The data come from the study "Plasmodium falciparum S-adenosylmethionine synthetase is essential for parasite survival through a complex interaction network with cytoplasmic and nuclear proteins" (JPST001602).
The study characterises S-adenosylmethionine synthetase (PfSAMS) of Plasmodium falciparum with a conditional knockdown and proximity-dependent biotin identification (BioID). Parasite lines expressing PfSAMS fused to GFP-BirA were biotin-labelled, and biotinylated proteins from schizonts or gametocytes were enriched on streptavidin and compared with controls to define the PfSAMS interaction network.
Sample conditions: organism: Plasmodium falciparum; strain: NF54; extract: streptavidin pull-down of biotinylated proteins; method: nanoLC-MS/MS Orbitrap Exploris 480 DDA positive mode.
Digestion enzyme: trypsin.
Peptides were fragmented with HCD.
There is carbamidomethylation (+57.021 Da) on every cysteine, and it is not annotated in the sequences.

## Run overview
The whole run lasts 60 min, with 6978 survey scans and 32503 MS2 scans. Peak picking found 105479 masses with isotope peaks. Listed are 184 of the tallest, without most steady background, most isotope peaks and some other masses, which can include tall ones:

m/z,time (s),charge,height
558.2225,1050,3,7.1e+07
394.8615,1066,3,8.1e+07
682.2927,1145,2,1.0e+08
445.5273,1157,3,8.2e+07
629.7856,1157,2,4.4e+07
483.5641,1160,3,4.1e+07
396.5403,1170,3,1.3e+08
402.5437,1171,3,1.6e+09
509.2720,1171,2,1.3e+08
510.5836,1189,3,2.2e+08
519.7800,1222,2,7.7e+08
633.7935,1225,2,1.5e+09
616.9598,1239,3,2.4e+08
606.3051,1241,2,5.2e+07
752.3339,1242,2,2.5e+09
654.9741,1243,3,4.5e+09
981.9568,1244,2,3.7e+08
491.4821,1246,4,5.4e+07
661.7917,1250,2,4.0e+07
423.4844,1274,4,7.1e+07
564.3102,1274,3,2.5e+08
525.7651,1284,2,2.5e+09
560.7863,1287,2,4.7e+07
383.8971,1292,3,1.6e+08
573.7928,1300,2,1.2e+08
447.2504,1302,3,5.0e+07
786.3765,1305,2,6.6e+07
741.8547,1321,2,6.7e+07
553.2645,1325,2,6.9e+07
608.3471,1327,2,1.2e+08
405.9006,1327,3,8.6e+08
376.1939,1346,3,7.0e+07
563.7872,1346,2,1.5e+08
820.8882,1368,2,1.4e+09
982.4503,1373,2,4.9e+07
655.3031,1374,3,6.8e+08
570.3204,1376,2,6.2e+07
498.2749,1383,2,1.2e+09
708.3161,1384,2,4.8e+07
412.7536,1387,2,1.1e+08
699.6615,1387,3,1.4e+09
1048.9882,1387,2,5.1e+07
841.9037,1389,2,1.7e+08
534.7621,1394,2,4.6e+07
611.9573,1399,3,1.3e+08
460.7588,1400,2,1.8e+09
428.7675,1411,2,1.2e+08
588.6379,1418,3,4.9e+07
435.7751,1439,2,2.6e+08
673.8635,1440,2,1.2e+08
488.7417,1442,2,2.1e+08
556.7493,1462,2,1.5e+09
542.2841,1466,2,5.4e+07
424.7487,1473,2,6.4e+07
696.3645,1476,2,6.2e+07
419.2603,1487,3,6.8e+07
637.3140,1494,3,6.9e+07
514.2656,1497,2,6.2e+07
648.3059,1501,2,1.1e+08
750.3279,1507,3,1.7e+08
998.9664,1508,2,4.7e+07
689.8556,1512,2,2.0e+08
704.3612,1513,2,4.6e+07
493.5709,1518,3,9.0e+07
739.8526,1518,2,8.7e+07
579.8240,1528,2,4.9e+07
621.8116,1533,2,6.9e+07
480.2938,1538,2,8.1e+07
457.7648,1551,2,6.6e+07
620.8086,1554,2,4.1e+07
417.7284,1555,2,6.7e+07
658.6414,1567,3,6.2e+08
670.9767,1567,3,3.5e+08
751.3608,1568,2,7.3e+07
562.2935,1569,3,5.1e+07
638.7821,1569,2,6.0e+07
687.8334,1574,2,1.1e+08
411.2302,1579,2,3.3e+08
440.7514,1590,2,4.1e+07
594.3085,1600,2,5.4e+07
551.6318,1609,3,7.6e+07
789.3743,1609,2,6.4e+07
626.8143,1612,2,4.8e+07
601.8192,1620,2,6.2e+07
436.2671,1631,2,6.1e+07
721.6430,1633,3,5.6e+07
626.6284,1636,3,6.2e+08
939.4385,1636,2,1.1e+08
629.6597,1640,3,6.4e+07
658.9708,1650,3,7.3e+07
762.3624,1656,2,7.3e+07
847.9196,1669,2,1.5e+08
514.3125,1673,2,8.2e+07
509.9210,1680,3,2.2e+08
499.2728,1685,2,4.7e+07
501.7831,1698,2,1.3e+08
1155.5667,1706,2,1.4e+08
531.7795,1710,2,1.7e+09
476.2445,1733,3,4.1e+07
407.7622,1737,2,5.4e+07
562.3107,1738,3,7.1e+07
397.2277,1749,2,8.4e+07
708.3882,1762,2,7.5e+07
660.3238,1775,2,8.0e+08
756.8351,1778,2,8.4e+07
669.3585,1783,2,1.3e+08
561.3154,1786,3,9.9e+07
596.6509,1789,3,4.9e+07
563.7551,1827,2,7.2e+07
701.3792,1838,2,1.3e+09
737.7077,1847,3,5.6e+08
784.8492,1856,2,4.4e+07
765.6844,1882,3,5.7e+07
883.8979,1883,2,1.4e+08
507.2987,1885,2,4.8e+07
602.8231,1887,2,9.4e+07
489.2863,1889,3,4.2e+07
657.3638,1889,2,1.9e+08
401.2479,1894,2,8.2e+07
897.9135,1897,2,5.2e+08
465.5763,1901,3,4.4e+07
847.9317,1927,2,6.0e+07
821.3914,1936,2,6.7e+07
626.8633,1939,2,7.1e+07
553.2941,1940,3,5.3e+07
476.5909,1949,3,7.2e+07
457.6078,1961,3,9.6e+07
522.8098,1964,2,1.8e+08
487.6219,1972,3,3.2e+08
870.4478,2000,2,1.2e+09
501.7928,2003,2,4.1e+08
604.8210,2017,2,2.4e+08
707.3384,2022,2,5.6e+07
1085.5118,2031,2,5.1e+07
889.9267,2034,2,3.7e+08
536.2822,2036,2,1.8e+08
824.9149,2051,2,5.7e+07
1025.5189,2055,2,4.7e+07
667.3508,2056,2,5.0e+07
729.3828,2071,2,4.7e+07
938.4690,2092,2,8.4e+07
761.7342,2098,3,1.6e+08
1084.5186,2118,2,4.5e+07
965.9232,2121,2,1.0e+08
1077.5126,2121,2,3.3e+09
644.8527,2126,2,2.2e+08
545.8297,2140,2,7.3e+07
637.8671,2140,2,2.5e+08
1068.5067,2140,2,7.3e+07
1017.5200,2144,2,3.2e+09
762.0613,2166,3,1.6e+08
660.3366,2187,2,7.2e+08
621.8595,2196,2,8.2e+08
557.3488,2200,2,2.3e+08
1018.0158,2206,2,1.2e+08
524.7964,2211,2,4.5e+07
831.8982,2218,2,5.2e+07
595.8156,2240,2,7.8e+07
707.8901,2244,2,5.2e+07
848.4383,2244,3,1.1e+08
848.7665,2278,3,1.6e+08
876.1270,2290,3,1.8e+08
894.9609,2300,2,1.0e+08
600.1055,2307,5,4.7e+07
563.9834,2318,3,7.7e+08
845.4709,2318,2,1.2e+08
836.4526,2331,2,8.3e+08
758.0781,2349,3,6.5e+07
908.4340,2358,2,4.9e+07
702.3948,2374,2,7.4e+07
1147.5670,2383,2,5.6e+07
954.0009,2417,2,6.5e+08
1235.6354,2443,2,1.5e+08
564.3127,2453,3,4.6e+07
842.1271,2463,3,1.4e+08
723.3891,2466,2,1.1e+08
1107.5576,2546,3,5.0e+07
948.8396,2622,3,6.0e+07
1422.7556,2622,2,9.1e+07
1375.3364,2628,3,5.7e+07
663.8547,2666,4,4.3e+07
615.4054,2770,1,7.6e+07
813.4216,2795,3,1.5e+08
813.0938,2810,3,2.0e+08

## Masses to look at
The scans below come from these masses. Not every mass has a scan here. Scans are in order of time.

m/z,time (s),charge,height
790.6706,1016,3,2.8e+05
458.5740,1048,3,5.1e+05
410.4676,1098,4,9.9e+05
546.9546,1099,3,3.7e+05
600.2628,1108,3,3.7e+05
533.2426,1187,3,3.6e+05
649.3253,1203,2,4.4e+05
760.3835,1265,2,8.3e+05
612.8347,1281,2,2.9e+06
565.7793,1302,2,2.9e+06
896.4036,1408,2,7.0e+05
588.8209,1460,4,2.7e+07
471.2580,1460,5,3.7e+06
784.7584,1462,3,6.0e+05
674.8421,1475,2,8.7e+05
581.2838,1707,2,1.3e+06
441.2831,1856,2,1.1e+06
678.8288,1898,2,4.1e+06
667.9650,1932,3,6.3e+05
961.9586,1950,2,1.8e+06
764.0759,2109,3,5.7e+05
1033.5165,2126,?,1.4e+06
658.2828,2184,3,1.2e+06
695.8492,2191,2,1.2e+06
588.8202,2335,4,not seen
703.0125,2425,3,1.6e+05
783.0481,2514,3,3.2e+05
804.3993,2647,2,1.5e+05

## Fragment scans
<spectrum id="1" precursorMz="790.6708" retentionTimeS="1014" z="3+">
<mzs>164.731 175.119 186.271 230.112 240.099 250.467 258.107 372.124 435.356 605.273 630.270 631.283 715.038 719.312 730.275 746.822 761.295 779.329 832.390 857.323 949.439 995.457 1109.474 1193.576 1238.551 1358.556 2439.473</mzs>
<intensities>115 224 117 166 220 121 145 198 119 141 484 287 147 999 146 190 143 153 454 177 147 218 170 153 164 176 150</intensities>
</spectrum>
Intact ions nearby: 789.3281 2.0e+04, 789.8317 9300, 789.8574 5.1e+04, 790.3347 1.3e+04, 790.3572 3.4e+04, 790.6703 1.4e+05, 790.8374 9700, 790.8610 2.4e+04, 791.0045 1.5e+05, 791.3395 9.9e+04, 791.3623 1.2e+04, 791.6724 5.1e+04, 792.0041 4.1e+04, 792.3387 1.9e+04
Ranking:
1) QEMENNEKEENYINSNNDR | probable, 90%
Ions assigned: 175.119 = y(1), 230.112 = a(2), 240.099 = b(2)-H2O, 258.107 = b(2), 372.124 = b(3)-NH3, 605.273 = y(5), 719.312 = y(6), 761.295 = b(12)-NH3 2+, 832.390 = y(7), 857.323 = b(7)-H2O, 995.457 = y(8), 1238.551 = y(10)

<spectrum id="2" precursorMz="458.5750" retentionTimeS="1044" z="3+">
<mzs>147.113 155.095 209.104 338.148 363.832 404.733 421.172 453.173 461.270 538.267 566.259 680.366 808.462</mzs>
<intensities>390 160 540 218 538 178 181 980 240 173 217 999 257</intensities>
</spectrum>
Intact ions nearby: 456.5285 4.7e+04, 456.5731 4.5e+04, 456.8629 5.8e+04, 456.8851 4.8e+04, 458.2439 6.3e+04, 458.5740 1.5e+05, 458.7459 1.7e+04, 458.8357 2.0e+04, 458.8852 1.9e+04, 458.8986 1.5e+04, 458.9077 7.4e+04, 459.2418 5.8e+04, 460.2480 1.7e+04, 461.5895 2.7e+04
Ranking:
1) HAEDIKYEQLK | secure, 99%
Ions assigned: 147.113 = y(1), 209.104 = b(2), 338.148 = b(3), 404.733 = y(6) 2+, 421.172 = internal YEQ, 453.173 = b(4), 461.270 = y(7) 2+, 538.267 = a(5), 566.259 = b(5), 680.366 = y(5), 808.462 = y(6)

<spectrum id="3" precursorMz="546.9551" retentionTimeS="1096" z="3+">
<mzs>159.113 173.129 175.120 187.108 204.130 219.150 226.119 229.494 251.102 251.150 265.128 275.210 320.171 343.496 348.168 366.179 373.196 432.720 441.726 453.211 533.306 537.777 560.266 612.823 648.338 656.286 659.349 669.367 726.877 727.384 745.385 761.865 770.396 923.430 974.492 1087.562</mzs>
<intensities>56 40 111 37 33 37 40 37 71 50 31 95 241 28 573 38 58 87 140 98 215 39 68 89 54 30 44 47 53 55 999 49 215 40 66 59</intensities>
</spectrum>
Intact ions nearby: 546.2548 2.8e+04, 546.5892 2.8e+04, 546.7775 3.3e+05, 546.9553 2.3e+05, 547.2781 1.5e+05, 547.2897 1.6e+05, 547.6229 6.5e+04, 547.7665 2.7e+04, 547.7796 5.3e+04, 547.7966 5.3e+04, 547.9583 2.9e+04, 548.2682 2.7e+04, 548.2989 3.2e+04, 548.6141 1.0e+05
Ranking:
1) VSDIHINENNIDKK | secure, 99%
Ions assigned: 159.113 = a(2), 187.108 = b(2), 275.210 = y(2), 366.179 = internal DIH, 453.211 = internal SDIH, 560.266 = b(10)-NH3 2+, 612.823 = y(10) 2+, 669.367 = y(11) 2+, 726.877 = y(12) 2+, 727.384 = y(12) 2+ 13C, 770.396 = y(13) 2+, 974.492 = y(8)

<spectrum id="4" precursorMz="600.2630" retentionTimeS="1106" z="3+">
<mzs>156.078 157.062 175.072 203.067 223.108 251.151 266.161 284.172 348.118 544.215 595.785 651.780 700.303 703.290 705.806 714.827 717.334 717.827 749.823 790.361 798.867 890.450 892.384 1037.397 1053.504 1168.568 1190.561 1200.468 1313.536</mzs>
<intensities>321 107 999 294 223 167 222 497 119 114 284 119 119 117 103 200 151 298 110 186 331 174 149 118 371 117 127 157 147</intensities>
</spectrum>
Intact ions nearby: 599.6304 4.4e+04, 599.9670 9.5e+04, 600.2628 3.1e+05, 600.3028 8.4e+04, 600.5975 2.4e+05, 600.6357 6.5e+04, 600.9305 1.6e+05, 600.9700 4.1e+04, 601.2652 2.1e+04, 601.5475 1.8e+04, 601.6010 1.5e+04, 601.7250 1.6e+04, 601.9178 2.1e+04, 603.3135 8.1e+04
Ranking:
1) DSYNEHYTNDYIHK | probable, 90%
Ions assigned: 175.072 = a(2), 203.067 = b(2), 251.151 = internal IH, 266.161 = y(2)-H2O, 284.172 = y(2), 348.118 = b(3)-H2O, 544.215 = internal YNEH, 595.785 = y(9) 2+, 717.334 = y(11) 2+, 798.867 = y(12) 2+, 890.450 = y(7), 1053.504 = y(8), 1190.561 = y(9)

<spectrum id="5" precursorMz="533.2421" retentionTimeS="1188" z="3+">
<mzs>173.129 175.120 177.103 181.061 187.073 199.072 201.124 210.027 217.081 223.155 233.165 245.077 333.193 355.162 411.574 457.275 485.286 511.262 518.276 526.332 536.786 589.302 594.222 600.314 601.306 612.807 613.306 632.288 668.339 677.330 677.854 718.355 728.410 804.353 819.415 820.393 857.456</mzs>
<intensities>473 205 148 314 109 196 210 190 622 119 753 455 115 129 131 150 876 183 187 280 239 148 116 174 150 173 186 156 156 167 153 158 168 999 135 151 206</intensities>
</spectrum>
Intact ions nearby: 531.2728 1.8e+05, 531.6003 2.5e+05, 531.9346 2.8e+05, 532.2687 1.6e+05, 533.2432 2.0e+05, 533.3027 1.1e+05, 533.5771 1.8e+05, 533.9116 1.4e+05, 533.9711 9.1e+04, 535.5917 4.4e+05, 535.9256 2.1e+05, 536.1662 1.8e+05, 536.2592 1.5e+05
Ranking:
1) DEEGFYEKDPNVR | secure, 99%
Ions assigned: 175.120 = y(1), 217.081 = a(2), 245.077 = b(2), 485.286 = y(4), 600.314 = y(5), 612.807 = y(10) 2+, 613.306 = y(10) 2+ 13C, 677.330 = y(11) 2+, 728.410 = y(6), 857.456 = y(7)

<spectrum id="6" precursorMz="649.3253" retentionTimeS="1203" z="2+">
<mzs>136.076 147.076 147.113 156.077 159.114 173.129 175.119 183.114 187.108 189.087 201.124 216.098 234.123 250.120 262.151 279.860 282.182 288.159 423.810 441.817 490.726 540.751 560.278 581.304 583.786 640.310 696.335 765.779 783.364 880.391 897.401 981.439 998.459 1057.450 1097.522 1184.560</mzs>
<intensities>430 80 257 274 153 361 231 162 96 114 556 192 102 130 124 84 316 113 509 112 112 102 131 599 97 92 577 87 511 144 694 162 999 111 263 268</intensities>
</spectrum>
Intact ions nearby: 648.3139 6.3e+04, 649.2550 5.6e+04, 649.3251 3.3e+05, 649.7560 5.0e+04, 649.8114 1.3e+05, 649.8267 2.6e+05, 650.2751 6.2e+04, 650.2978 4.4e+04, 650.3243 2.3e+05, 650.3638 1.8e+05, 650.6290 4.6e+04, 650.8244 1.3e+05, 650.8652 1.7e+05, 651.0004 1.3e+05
Ranking:
1) ISVTNSN[Deamidated]GYVSR | secure, 99%
Ions assigned: 136.076 = imm Y, 159.114 = internal SV-CO, 173.129 = a(2), 175.119 = y(1), 183.114 = b(2)-H2O, 187.108 = internal SV, 201.124 = b(2), 216.098 = internal TN, 262.151 = y(2), 282.182 = b(3)-H2O, 490.726 = y(9)-H2O 2+, 540.751 = y(10)-NH3 2+, 581.304 = y(5), 640.310 = p-H2O 2+, 696.335 = y(6), 783.364 = y(7), 880.391 = y(8)-NH3, 897.401 = y(8), 981.439 = y(9)-NH3, 998.459 = y(9), 1097.522 = y(10), 1184.560 = y(11)

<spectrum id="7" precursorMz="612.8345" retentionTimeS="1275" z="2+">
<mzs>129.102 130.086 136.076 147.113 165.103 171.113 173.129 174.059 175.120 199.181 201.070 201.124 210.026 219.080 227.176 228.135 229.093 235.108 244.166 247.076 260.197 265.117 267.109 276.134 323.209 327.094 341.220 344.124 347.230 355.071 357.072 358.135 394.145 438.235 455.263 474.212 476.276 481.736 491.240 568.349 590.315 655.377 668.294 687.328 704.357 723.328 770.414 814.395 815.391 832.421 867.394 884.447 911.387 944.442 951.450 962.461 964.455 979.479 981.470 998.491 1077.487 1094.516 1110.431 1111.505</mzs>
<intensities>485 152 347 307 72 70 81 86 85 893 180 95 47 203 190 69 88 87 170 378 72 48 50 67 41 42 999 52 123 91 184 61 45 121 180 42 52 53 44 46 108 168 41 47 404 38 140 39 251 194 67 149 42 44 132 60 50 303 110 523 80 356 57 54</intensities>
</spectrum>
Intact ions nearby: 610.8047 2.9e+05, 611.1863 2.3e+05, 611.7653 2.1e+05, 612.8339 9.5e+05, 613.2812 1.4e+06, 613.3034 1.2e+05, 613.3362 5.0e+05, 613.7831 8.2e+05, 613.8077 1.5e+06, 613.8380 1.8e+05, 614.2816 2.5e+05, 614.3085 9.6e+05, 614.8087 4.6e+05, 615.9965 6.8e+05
Ranking:
1) LINNDSINPPK | secure, 99%
Ions assigned: 129.102 = y(1)-H2O, 130.086 = y(1)-NH3, 147.113 = y(1), 173.129 = internal SI-CO, 199.181 = a(2), 201.124 = internal SI, 227.176 = b(2), 228.135 = internal IN, 229.093 = internal NN, 244.166 = y(2), 323.209 = b(3)-H2O, 341.220 = b(3), 344.124 = internal NND, 438.235 = b(4)-NH3, 455.263 = b(4), 491.240 = y(9)-NH3 2+, 568.349 = y(5), 655.377 = y(6), 770.414 = b(7), 884.447 = b(8), 981.470 = y(9)-NH3, 998.491 = y(9)
Further peaks fit a co-eluting peptide: MDFQNNESLK (2+, m/z 613.28): 247.076 = b(2), 260.197 = y(2), 347.230 = y(3), 394.145 = b(3), 476.276 = y(4), 590.315 = y(5), 704.357 = y(6), 832.421 = y(7), 979.479 = y(8), 1094.516 = y(9)

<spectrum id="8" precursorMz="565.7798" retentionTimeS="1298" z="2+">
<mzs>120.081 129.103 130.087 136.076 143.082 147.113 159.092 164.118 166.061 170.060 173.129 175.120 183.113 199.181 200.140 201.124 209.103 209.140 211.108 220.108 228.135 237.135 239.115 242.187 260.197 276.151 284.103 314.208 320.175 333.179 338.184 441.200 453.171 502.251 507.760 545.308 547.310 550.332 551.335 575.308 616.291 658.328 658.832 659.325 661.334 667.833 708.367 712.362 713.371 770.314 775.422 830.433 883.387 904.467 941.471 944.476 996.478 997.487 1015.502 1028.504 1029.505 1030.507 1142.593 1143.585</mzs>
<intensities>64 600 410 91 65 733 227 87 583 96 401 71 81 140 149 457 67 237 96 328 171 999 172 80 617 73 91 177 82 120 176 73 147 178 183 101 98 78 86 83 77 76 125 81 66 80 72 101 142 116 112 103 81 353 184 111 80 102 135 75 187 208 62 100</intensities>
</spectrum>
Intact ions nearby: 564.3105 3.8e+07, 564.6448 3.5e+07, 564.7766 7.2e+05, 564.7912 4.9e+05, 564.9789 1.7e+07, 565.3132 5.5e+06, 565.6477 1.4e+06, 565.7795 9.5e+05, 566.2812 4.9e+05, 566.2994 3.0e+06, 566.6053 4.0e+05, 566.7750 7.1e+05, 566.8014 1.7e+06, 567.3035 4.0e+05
Ranking:
1) WNTLNPEEK | secure, 99%
Ions assigned: 129.103 = y(1)-H2O, 130.087 = y(1)-NH3, 147.113 = y(1), 159.092 = imm W, 276.151 = y(2), 284.103 = b(2)-NH3, 502.251 = y(4), 616.291 = y(5), 712.362 = y(6)-NH3, 830.433 = y(7), 944.476 = y(8)
Further peaks fit a co-eluting peptide: VHTVLISTQHAEDIK (3+, m/z 564.31): 237.135 = b(2), 260.197 = y(2), 338.184 = b(3), 550.332 = b(5), 575.308 = y(5), 941.471 = y(8), 1028.504 = y(9)

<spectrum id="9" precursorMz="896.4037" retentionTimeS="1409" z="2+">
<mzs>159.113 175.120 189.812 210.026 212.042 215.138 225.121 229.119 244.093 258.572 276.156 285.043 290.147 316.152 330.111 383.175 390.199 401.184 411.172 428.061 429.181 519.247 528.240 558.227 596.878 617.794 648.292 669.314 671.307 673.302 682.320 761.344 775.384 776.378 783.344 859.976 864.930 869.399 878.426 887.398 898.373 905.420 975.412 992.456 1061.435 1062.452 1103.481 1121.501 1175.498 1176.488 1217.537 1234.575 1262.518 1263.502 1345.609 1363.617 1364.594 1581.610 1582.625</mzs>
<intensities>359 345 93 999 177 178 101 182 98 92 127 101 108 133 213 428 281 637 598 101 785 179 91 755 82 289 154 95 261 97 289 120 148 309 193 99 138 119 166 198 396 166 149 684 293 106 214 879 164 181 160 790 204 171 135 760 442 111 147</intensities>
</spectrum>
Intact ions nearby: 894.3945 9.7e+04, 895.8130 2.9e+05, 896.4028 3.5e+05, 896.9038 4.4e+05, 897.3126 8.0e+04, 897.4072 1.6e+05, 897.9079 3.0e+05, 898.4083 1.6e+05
Ranking:
1) [Gln->pyro-Glu]-QMSVELESEKEENEK | secure, 99%
Ions assigned: 229.119 = internal VE, 244.093 = internal EN, 276.156 = y(2), 316.152 = internal SVE, 330.111 = b(3), 390.199 = y(3), 401.184 = a(4), 411.172 = b(4)-H2O, 429.181 = b(4), 519.247 = y(4), 558.227 = b(5), 617.794 = y(10) 2+, 648.292 = y(5), 671.307 = b(6), 673.302 = y(11)-H2O 2+, 682.320 = y(11) 2+, 776.378 = y(6), 887.398 = b(8), 905.420 = y(7), 975.412 = y(8)-NH3, 992.456 = y(8), 1103.481 = y(9)-H2O, 1121.501 = y(9), 1217.537 = y(10)-NH3, 1234.575 = y(10), 1345.609 = y(11)-H2O, 1363.617 = y(11)

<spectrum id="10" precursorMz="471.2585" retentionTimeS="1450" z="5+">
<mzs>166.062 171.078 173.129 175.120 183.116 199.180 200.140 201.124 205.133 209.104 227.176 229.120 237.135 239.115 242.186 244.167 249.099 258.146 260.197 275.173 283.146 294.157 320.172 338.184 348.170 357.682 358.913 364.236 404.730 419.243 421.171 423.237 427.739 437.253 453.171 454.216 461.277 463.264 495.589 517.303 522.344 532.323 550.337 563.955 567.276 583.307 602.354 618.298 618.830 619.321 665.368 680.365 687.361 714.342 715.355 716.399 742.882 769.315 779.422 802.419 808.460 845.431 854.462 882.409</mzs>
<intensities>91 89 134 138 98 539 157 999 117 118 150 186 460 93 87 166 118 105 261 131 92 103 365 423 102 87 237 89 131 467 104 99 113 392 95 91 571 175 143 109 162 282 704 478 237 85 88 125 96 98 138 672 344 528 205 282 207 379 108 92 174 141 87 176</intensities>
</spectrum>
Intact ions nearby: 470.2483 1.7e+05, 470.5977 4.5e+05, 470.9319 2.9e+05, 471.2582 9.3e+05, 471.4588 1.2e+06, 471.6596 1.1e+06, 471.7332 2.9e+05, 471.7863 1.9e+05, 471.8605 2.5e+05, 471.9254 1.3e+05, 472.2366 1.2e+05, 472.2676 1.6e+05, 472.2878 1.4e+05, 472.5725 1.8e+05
Against scan 2, this peptide measures about 978.55 Da heavier. The peaks in common include scan 2's y(5), y(6), y(6) 2+ and y(7) 2+.
Ranking:
1) VHTVLISTQHAEDIKYEQLK | secure, 99%
Ions assigned: 173.129 = internal TV-CO, 199.180 = internal LI-CO, 201.124 = internal TV, 209.104 = internal HA, 227.176 = internal LI, 229.120 = internal DI, 237.135 = b(2), 239.115 = internal HT, 242.186 = y(2)-H2O, 260.197 = y(2), 320.172 = b(3)-H2O, 338.184 = b(3), 404.730 = y(6) 2+, 419.243 = b(4)-H2O, 421.171 = internal YEQ, 437.253 = b(4), 461.277 = y(7) 2+, 517.303 = y(4), 522.344 = a(5), 532.323 = b(5)-H2O, 550.337 = b(5), 563.955 = y(14) 3+, 583.307 = y(9) 2+, 618.830 = y(10) 2+, 680.365 = y(5), 687.361 = y(11) 2+, 742.882 = y(12)-NH3 2+, 808.460 = y(6), 845.431 = y(14) 2+

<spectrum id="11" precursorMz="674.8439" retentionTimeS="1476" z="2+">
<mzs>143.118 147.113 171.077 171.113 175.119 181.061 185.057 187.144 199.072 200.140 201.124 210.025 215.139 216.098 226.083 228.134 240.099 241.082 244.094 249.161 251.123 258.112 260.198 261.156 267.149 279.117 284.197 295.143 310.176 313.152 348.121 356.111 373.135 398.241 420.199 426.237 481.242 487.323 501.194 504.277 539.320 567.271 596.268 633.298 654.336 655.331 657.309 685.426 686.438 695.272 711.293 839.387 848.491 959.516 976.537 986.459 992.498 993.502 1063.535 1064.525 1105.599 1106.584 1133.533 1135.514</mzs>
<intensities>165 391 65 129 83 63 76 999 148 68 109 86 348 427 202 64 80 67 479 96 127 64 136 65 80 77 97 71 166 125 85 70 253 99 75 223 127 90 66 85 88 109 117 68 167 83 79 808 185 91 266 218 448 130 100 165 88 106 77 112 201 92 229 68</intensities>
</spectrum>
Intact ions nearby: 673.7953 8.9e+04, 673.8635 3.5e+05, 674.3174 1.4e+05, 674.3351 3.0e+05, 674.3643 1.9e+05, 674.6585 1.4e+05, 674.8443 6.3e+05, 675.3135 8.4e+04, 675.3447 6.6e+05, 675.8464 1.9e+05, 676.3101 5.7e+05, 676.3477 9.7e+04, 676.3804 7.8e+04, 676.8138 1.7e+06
Ranking:
1) NEEQYPTNIIK | secure, 99%
Ions assigned: 147.113 = y(1), 216.098 = a(2), 226.083 = b(2)-H2O, 244.094 = b(2), 260.198 = y(2), 295.143 = internal PTN-H2O, 313.152 = internal PTN, 356.111 = b(3)-NH3, 373.135 = b(3), 426.237 = internal PTNI, 487.323 = y(4), 501.194 = b(4), 539.320 = internal PTNII, 685.426 = y(6), 848.491 = y(7), 959.516 = y(8)-NH3, 976.537 = y(8), 1105.599 = y(9)
Further peaks fit a co-eluting peptide: TIFFKDDGNYK (2+, m/z 674.33): 215.139 = b(2), 310.176 = y(2), 481.242 = y(4), 596.268 = y(5), 711.293 = y(6), 839.387 = y(7), 986.459 = y(8), 1133.533 = y(9)

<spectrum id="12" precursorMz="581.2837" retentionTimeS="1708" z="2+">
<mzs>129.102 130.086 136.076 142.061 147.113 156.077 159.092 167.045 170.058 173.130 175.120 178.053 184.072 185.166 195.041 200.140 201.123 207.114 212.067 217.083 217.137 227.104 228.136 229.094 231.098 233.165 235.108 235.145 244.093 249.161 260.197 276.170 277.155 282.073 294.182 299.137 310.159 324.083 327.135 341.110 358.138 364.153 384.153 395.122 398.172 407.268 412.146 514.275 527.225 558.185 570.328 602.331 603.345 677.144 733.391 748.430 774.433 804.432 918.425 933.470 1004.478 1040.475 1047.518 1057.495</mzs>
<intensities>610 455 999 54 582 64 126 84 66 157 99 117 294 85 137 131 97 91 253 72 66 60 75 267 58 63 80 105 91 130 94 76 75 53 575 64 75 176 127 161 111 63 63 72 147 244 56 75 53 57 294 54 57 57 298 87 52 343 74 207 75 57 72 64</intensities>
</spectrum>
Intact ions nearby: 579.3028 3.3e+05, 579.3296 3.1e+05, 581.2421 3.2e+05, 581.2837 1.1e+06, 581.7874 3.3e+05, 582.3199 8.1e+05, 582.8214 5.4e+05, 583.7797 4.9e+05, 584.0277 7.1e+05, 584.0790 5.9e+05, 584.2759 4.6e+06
Ranking:
1) NNEAYYIFK | secure, 99%
Ions assigned: 129.102 = y(1)-H2O, 130.086 = y(1)-NH3, 136.076 = imm Y, 147.113 = y(1), 207.114 = internal AY-CO, 212.067 = b(2)-NH3, 229.094 = b(2), 235.108 = internal AY, 244.093 = internal NE, 276.170 = y(2)-H2O, 277.155 = y(2)-NH3, 294.182 = y(2), 299.137 = internal YY-CO, 327.135 = internal YY, 341.110 = b(3)-NH3, 358.138 = b(3), 364.153 = internal EAY, 398.172 = internal AYY, 407.268 = y(3), 412.146 = b(4)-NH3, 570.328 = y(4), 733.391 = y(5), 804.432 = y(6), 933.470 = y(7), 1047.518 = y(8)

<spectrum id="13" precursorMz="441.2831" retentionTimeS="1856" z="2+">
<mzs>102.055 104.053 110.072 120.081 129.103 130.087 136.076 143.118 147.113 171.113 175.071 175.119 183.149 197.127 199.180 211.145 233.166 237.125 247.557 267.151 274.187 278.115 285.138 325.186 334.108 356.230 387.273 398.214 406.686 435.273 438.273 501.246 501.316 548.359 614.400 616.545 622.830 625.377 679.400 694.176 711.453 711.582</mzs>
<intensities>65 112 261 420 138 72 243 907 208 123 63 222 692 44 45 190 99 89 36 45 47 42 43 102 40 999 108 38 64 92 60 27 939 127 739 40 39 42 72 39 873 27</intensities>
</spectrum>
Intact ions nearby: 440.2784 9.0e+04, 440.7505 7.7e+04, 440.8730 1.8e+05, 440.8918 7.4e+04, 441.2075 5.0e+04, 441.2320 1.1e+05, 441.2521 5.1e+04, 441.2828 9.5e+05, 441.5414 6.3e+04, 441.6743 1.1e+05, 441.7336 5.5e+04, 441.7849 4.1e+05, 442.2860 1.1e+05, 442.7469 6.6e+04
Ranking:
1) GIPLNLVR | secure, 99%
Ions assigned: 143.118 = a(2), 171.113 = b(2), 175.119 = y(1), 183.149 = internal IP-CO, 211.145 = internal IP, 274.187 = y(2), 325.186 = internal PLN, 356.230 = y(6) 2+, 387.273 = y(3), 438.273 = internal IPLN, 501.316 = y(4), 614.400 = y(5), 711.453 = y(6)

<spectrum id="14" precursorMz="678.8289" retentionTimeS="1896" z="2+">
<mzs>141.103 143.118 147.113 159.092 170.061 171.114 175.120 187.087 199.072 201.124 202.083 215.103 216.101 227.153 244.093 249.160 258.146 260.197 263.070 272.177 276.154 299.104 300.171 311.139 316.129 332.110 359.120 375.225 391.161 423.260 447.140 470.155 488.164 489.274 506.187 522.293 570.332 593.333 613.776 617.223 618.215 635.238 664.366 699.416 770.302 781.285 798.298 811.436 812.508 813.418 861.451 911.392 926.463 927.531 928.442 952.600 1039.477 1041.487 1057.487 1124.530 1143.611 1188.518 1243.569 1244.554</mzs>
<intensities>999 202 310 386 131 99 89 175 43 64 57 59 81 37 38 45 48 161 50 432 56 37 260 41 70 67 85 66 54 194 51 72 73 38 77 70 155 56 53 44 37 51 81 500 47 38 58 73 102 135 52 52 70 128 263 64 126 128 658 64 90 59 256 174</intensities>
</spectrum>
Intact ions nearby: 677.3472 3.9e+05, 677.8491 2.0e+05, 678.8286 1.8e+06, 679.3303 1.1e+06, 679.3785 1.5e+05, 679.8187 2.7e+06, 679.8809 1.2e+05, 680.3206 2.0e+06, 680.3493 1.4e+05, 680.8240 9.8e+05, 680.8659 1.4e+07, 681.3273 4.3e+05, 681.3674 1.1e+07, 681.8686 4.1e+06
Ranking:
1) IWEDNEFYLK | secure, 99%
Ions assigned: 147.113 = y(1), 159.092 = imm W, 244.093 = internal NE, 260.197 = y(2), 272.177 = a(2), 300.171 = b(2), 311.139 = internal FY, 316.129 = internal WE, 359.120 = internal EDN, 391.161 = internal NEF, 423.260 = y(3), 488.164 = internal EDNE, 506.187 = internal DNEF, 570.332 = y(4), 613.776 = y(9)-NH3 2+, 770.302 = b(6)-NH3, 813.418 = y(6), 928.442 = y(7), 1039.477 = y(8)-H2O, 1057.487 = y(8), 1243.569 = y(9)
Further peaks fit a co-eluting peptide: AVM[Oxidation]DDFAAFVEK (2+, m/z 679.82): 171.114 = b(2), 276.154 = y(2), 375.225 = y(3), 522.293 = y(4), 593.333 = y(5), 664.366 = y(6), 811.436 = y(7), 926.463 = y(8), 1041.487 = y(9)

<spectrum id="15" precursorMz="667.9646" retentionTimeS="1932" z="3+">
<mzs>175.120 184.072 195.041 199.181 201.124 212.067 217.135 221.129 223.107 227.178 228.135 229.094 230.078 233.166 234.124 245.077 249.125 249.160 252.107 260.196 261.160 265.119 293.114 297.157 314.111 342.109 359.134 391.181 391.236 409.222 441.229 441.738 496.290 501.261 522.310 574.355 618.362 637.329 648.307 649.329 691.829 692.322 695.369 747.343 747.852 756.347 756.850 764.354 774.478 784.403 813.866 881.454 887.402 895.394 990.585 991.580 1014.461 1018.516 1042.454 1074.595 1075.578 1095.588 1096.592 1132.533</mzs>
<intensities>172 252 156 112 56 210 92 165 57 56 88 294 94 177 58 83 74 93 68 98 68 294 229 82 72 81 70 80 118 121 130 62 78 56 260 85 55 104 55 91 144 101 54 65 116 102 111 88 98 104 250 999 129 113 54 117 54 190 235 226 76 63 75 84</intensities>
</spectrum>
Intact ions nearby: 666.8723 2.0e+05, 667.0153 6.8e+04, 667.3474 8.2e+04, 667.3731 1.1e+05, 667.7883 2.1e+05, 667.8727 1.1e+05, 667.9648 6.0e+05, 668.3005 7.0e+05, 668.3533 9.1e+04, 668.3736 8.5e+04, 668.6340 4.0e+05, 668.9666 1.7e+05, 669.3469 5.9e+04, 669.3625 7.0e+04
Ranking:
1) NNFDESYNHPFDISFR | secure, 99%
Ions assigned: 175.120 = y(1), 201.124 = internal IS, 212.067 = b(2)-NH3, 229.094 = b(2), 245.077 = internal DE, 359.134 = b(3)-NH3, 409.222 = y(3), 441.229 = y(7) 2+, 522.310 = y(4), 637.329 = y(5), 648.307 = y(10) 2+, 691.829 = y(11) 2+, 747.343 = y(12)-H2O 2+, 756.347 = y(12) 2+, 756.850 = y(12) 2+ 13C, 784.403 = y(6), 813.866 = y(13) 2+, 881.454 = y(7), 887.402 = y(14) 2+, 1018.516 = y(8)

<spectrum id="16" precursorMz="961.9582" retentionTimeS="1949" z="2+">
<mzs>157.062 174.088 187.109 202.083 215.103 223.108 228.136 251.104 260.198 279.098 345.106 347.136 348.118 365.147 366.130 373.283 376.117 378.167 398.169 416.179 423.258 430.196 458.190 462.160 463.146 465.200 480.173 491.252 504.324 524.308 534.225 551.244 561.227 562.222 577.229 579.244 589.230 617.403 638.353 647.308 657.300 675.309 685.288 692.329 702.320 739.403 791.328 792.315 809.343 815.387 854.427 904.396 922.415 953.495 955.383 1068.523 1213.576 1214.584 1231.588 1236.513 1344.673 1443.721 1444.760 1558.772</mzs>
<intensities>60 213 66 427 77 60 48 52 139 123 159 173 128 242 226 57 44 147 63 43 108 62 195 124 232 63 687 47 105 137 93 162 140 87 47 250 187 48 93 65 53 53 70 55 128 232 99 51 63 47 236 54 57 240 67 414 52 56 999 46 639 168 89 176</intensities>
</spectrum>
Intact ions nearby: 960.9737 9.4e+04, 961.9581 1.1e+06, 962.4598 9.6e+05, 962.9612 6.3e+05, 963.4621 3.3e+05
Ranking:
1) NSYDVIYDVDTNTYIK | secure, 99%
Ions assigned: 174.088 = a(2), 187.109 = internal DV-CO, 202.083 = b(2), 215.103 = internal DV, 223.108 = internal SY-CO, 251.104 = internal SY, 260.198 = y(2), 279.098 = internal YD, 347.136 = b(3)-H2O, 348.118 = b(3)-NH3, 365.147 = b(3), 366.130 = internal SYD, 378.167 = internal YDV, 423.258 = y(3), 430.196 = internal VDTN, 462.160 = b(4)-H2O, 463.146 = b(4)-NH3, 465.200 = internal SYDV, 480.173 = b(4), 491.252 = internal YDVI, 524.308 = y(4), 551.244 = a(5), 561.227 = b(5)-H2O, 562.222 = b(5)-NH3, 579.244 = b(5), 638.353 = y(5), 692.329 = b(6), 739.403 = y(6), 854.427 = y(7), 953.495 = y(8), 1068.523 = y(9), 1213.576 = y(10)-H2O, 1214.584 = y(10)-H2O 13C, 1231.588 = y(10), 1344.673 = y(11), 1558.772 = y(13)

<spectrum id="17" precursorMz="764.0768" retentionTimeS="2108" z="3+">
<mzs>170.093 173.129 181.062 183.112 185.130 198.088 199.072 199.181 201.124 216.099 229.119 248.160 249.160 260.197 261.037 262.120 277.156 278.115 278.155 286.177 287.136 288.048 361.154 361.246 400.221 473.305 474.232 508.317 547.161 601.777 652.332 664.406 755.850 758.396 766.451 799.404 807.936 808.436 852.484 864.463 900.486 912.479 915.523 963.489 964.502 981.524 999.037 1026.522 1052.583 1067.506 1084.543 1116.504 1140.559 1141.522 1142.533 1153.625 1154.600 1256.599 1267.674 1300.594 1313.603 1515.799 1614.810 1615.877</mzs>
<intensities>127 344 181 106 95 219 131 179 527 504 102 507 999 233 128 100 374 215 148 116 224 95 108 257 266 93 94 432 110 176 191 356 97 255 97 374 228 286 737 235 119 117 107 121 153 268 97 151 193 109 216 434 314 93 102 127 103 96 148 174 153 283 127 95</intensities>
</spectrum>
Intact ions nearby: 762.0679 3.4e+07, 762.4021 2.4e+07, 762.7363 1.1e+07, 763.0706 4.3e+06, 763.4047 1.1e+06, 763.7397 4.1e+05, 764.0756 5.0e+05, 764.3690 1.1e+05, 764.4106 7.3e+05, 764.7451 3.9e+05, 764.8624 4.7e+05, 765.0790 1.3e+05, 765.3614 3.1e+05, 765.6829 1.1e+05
Ranking:
1) IYNTALVTFNTHEEALNVLK | secure, 99%
Ions assigned: 249.160 = a(2), 260.197 = y(2), 277.156 = b(2), 286.177 = internal TAL, 287.136 = internal NTA, 400.221 = internal NTAL, 473.305 = y(4), 474.232 = b(4)-H2O, 758.396 = y(13) 2+, 799.404 = y(14)-NH3 2+, 807.936 = y(14) 2+, 808.436 = y(14) 2+ 13C, 864.463 = y(15) 2+, 915.523 = y(8), 999.037 = y(18)-NH3 2+, 1052.583 = y(9), 1153.625 = y(10), 1267.674 = y(11), 1515.799 = y(13)

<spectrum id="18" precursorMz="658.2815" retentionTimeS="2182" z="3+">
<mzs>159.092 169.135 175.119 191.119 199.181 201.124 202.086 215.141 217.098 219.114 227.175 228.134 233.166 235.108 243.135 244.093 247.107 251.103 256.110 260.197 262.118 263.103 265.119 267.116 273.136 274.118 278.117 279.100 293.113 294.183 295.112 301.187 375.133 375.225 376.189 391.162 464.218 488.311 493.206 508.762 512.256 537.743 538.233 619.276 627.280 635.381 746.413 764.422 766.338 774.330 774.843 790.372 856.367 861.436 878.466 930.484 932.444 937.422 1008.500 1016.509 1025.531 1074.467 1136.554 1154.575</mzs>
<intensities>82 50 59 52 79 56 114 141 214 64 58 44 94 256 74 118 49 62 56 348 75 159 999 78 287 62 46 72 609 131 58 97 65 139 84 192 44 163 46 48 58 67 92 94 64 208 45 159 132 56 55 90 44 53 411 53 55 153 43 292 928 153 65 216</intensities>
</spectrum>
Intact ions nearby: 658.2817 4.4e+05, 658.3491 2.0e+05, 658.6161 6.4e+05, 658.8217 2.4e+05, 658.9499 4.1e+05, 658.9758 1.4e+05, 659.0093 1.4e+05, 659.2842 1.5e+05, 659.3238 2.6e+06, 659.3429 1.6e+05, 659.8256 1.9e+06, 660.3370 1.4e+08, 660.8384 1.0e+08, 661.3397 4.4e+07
Ranking:
1) FDYMENVHFYDSMFK | probable, 90%
Ions assigned: 235.108 = a(2), 263.103 = b(2), 294.183 = y(2), 512.256 = y(4), 537.743 = y(8) 2+, 627.280 = y(5), 774.330 = y(12) 2+, 937.422 = y(7), 1074.467 = y(8)

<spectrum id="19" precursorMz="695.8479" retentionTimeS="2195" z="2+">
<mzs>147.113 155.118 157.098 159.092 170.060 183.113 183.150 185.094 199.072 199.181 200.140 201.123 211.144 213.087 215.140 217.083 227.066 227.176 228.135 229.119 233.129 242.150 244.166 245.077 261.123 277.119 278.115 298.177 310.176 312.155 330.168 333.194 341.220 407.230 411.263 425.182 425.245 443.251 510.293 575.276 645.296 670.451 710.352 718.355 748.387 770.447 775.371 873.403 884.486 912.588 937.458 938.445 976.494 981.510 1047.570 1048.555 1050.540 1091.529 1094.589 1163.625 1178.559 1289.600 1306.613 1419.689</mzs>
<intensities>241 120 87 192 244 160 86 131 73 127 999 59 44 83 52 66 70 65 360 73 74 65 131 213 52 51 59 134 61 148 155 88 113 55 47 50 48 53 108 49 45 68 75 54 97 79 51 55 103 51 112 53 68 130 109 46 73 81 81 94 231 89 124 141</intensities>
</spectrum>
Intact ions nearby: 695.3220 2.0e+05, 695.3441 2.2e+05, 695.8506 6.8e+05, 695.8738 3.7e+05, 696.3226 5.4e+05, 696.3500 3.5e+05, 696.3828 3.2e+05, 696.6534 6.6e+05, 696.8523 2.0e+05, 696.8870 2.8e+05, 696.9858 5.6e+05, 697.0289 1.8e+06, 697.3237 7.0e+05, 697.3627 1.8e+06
Ranking:
1) EDVYNFISLYK | probable, 90%
Ions assigned: 147.113 = y(1), 217.083 = a(2), 227.066 = b(2)-H2O, 245.077 = b(2), 310.176 = y(2), 510.293 = y(4), 770.447 = y(6), 884.486 = y(7)

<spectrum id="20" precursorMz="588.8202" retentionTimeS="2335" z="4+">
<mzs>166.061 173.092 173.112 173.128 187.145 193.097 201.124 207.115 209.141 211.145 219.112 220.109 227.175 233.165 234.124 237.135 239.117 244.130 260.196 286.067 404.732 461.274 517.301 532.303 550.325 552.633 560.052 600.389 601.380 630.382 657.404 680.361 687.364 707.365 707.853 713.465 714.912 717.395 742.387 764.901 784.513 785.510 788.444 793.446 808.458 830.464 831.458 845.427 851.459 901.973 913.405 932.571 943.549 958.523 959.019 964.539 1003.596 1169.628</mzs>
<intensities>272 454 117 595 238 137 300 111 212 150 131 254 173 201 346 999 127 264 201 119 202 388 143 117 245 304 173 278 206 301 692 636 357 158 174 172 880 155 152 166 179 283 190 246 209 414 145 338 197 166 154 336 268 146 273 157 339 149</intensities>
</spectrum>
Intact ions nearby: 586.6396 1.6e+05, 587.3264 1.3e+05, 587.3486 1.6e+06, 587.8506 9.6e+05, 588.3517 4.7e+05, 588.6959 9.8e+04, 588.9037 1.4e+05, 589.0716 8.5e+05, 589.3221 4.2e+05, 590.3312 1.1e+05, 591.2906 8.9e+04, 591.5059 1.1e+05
The same neutral mass as scan 10, in a different charge state, but 15 min later. The peaks in common include scan 10's y(2), y(4), y(5), y(6), y(6) 2+, y(7) 2+, y(11) 2+ and y(14) 2+.
Ranking:
1) VHTVLISTQHAEDIKYEQLK | secure, 99%
Ions assigned: 209.141 = a(2), 237.135 = b(2), 260.196 = y(2), 404.732 = y(6) 2+, 461.274 = y(7) 2+, 517.301 = y(4), 680.361 = y(5), 687.364 = y(11) 2+, 707.365 = b(13)-H2O 2+, 707.853 = b(13)-NH3 2+, 742.387 = y(12)-H2O 2+, 808.458 = y(6), 845.427 = y(14) 2+, 901.973 = y(15) 2+, 958.523 = y(16) 2+, 959.019 = y(16) 2+ 13C, 1169.628 = b(11)-H2O

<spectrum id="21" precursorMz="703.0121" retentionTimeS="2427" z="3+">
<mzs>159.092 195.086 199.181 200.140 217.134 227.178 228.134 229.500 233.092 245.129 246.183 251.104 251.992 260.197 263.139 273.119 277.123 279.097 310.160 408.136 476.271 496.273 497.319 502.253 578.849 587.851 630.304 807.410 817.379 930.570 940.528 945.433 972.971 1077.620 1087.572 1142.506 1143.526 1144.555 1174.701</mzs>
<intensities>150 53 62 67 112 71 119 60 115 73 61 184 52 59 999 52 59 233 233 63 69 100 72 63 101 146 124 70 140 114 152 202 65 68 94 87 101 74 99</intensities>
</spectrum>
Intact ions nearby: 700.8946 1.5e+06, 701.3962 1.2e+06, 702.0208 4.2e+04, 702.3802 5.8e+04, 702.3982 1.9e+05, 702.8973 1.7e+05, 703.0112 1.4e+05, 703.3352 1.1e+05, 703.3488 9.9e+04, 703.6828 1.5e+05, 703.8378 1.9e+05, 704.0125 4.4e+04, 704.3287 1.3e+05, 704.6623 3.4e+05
Ranking:
1) YDEATVGHFFPSFLSVYK | favoured, 80%
Ions assigned: 251.104 = a(2), 279.097 = b(2), 408.136 = b(3), 496.273 = y(4), 1087.572 = y(9)

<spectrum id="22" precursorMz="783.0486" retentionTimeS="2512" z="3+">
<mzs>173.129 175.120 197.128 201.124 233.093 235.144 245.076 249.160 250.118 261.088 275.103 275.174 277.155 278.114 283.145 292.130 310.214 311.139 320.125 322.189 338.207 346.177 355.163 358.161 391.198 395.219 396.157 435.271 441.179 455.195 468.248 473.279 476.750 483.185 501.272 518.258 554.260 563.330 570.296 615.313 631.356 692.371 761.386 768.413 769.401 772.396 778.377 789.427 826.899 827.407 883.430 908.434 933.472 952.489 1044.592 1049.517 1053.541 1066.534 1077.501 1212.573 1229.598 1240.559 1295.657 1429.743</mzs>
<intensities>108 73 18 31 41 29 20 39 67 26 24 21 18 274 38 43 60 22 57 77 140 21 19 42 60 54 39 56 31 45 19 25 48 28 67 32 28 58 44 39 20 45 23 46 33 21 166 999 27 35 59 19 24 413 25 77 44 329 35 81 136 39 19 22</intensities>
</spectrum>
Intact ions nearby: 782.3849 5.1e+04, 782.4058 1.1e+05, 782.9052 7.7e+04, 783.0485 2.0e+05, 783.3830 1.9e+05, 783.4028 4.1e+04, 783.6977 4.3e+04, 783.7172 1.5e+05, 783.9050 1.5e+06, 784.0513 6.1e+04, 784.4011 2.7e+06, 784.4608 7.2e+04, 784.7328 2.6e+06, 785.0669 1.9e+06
Ranking:
1) N[Deamidated]GFYVLDELNQGLDHINEQK | favoured, 80%
Ions assigned: 275.174 = y(2), 292.130 = a(3), 320.125 = b(3), 455.195 = a(4), 483.185 = b(4), 518.258 = y(4), 768.413 = y(6), 826.899 = y(14) 2+, 827.407 = y(14) 2+ 13C, 883.430 = y(7), 1053.541 = y(9), 1295.657 = y(11)

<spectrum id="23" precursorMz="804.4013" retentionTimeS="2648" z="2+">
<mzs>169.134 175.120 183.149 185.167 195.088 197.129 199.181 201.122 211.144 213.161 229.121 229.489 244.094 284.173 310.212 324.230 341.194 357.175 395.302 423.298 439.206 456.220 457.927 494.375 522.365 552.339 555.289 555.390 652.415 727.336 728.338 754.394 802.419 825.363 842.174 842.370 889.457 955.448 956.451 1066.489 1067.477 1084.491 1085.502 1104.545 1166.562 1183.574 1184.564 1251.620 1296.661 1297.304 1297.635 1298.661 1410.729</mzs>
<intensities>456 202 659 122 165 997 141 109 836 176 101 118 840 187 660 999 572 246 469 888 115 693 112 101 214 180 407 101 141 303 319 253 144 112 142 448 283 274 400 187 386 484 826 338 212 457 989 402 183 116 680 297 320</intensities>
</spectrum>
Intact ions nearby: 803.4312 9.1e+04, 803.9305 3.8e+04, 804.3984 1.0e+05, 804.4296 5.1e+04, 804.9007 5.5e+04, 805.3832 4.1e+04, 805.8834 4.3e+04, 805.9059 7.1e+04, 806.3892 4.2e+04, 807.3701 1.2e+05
Ranking:
1) DQLFSQSFVSFFR | probable, 90%
Ions assigned: 175.120 = y(1), 244.094 = b(2), 357.175 = b(3), 802.419 = y(6), 889.457 = y(7), 1104.545 = y(9), 1251.620 = y(10)

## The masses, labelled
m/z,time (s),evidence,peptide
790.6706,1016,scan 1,QEMENNEKEENYINSNNDR
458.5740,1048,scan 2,HAEDIKYEQLK
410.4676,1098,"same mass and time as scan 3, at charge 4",VSDIHINENNIDKK
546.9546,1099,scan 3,VSDIHINENNIDKK
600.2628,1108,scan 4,DSYNEHYTNDYIHK
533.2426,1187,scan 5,DEEGFYEKDPNVR
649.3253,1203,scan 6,ISVTNSN[Deamidated]GYVSR
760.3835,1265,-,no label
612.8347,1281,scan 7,LINNDSINPPK
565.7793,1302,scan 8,WNTLNPEEK
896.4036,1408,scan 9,[Gln->pyro-Glu]-QMSVELESEKEENEK
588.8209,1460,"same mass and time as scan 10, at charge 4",VHTVLISTQHAEDIKYEQLK
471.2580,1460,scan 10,VHTVLISTQHAEDIKYEQLK
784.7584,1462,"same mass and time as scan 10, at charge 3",VHTVLISTQHAEDIKYEQLK
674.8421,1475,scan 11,NEEQYPTNIIK
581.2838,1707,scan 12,NNEAYYIFK
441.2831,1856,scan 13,GIPLNLVR
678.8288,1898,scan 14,IWEDNEFYLK
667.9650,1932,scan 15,NNFDESYNHPFDISFR
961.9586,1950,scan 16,NSYDVIYDVDTNTYIK
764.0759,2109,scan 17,IYNTALVTFNTHEEALNVLK
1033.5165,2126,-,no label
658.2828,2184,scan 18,FDYMENVHFYDSMFK
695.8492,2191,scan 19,EDVYNFISLYK
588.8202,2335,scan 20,VHTVLISTQHAEDIKYEQLK
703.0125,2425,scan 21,YDEATVGHFFPSFLSVYK (uncertain)
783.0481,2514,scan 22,N[Deamidated]GFYVLDELNQGLDHINEQK (uncertain)
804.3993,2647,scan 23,DQLFSQSFVSFFR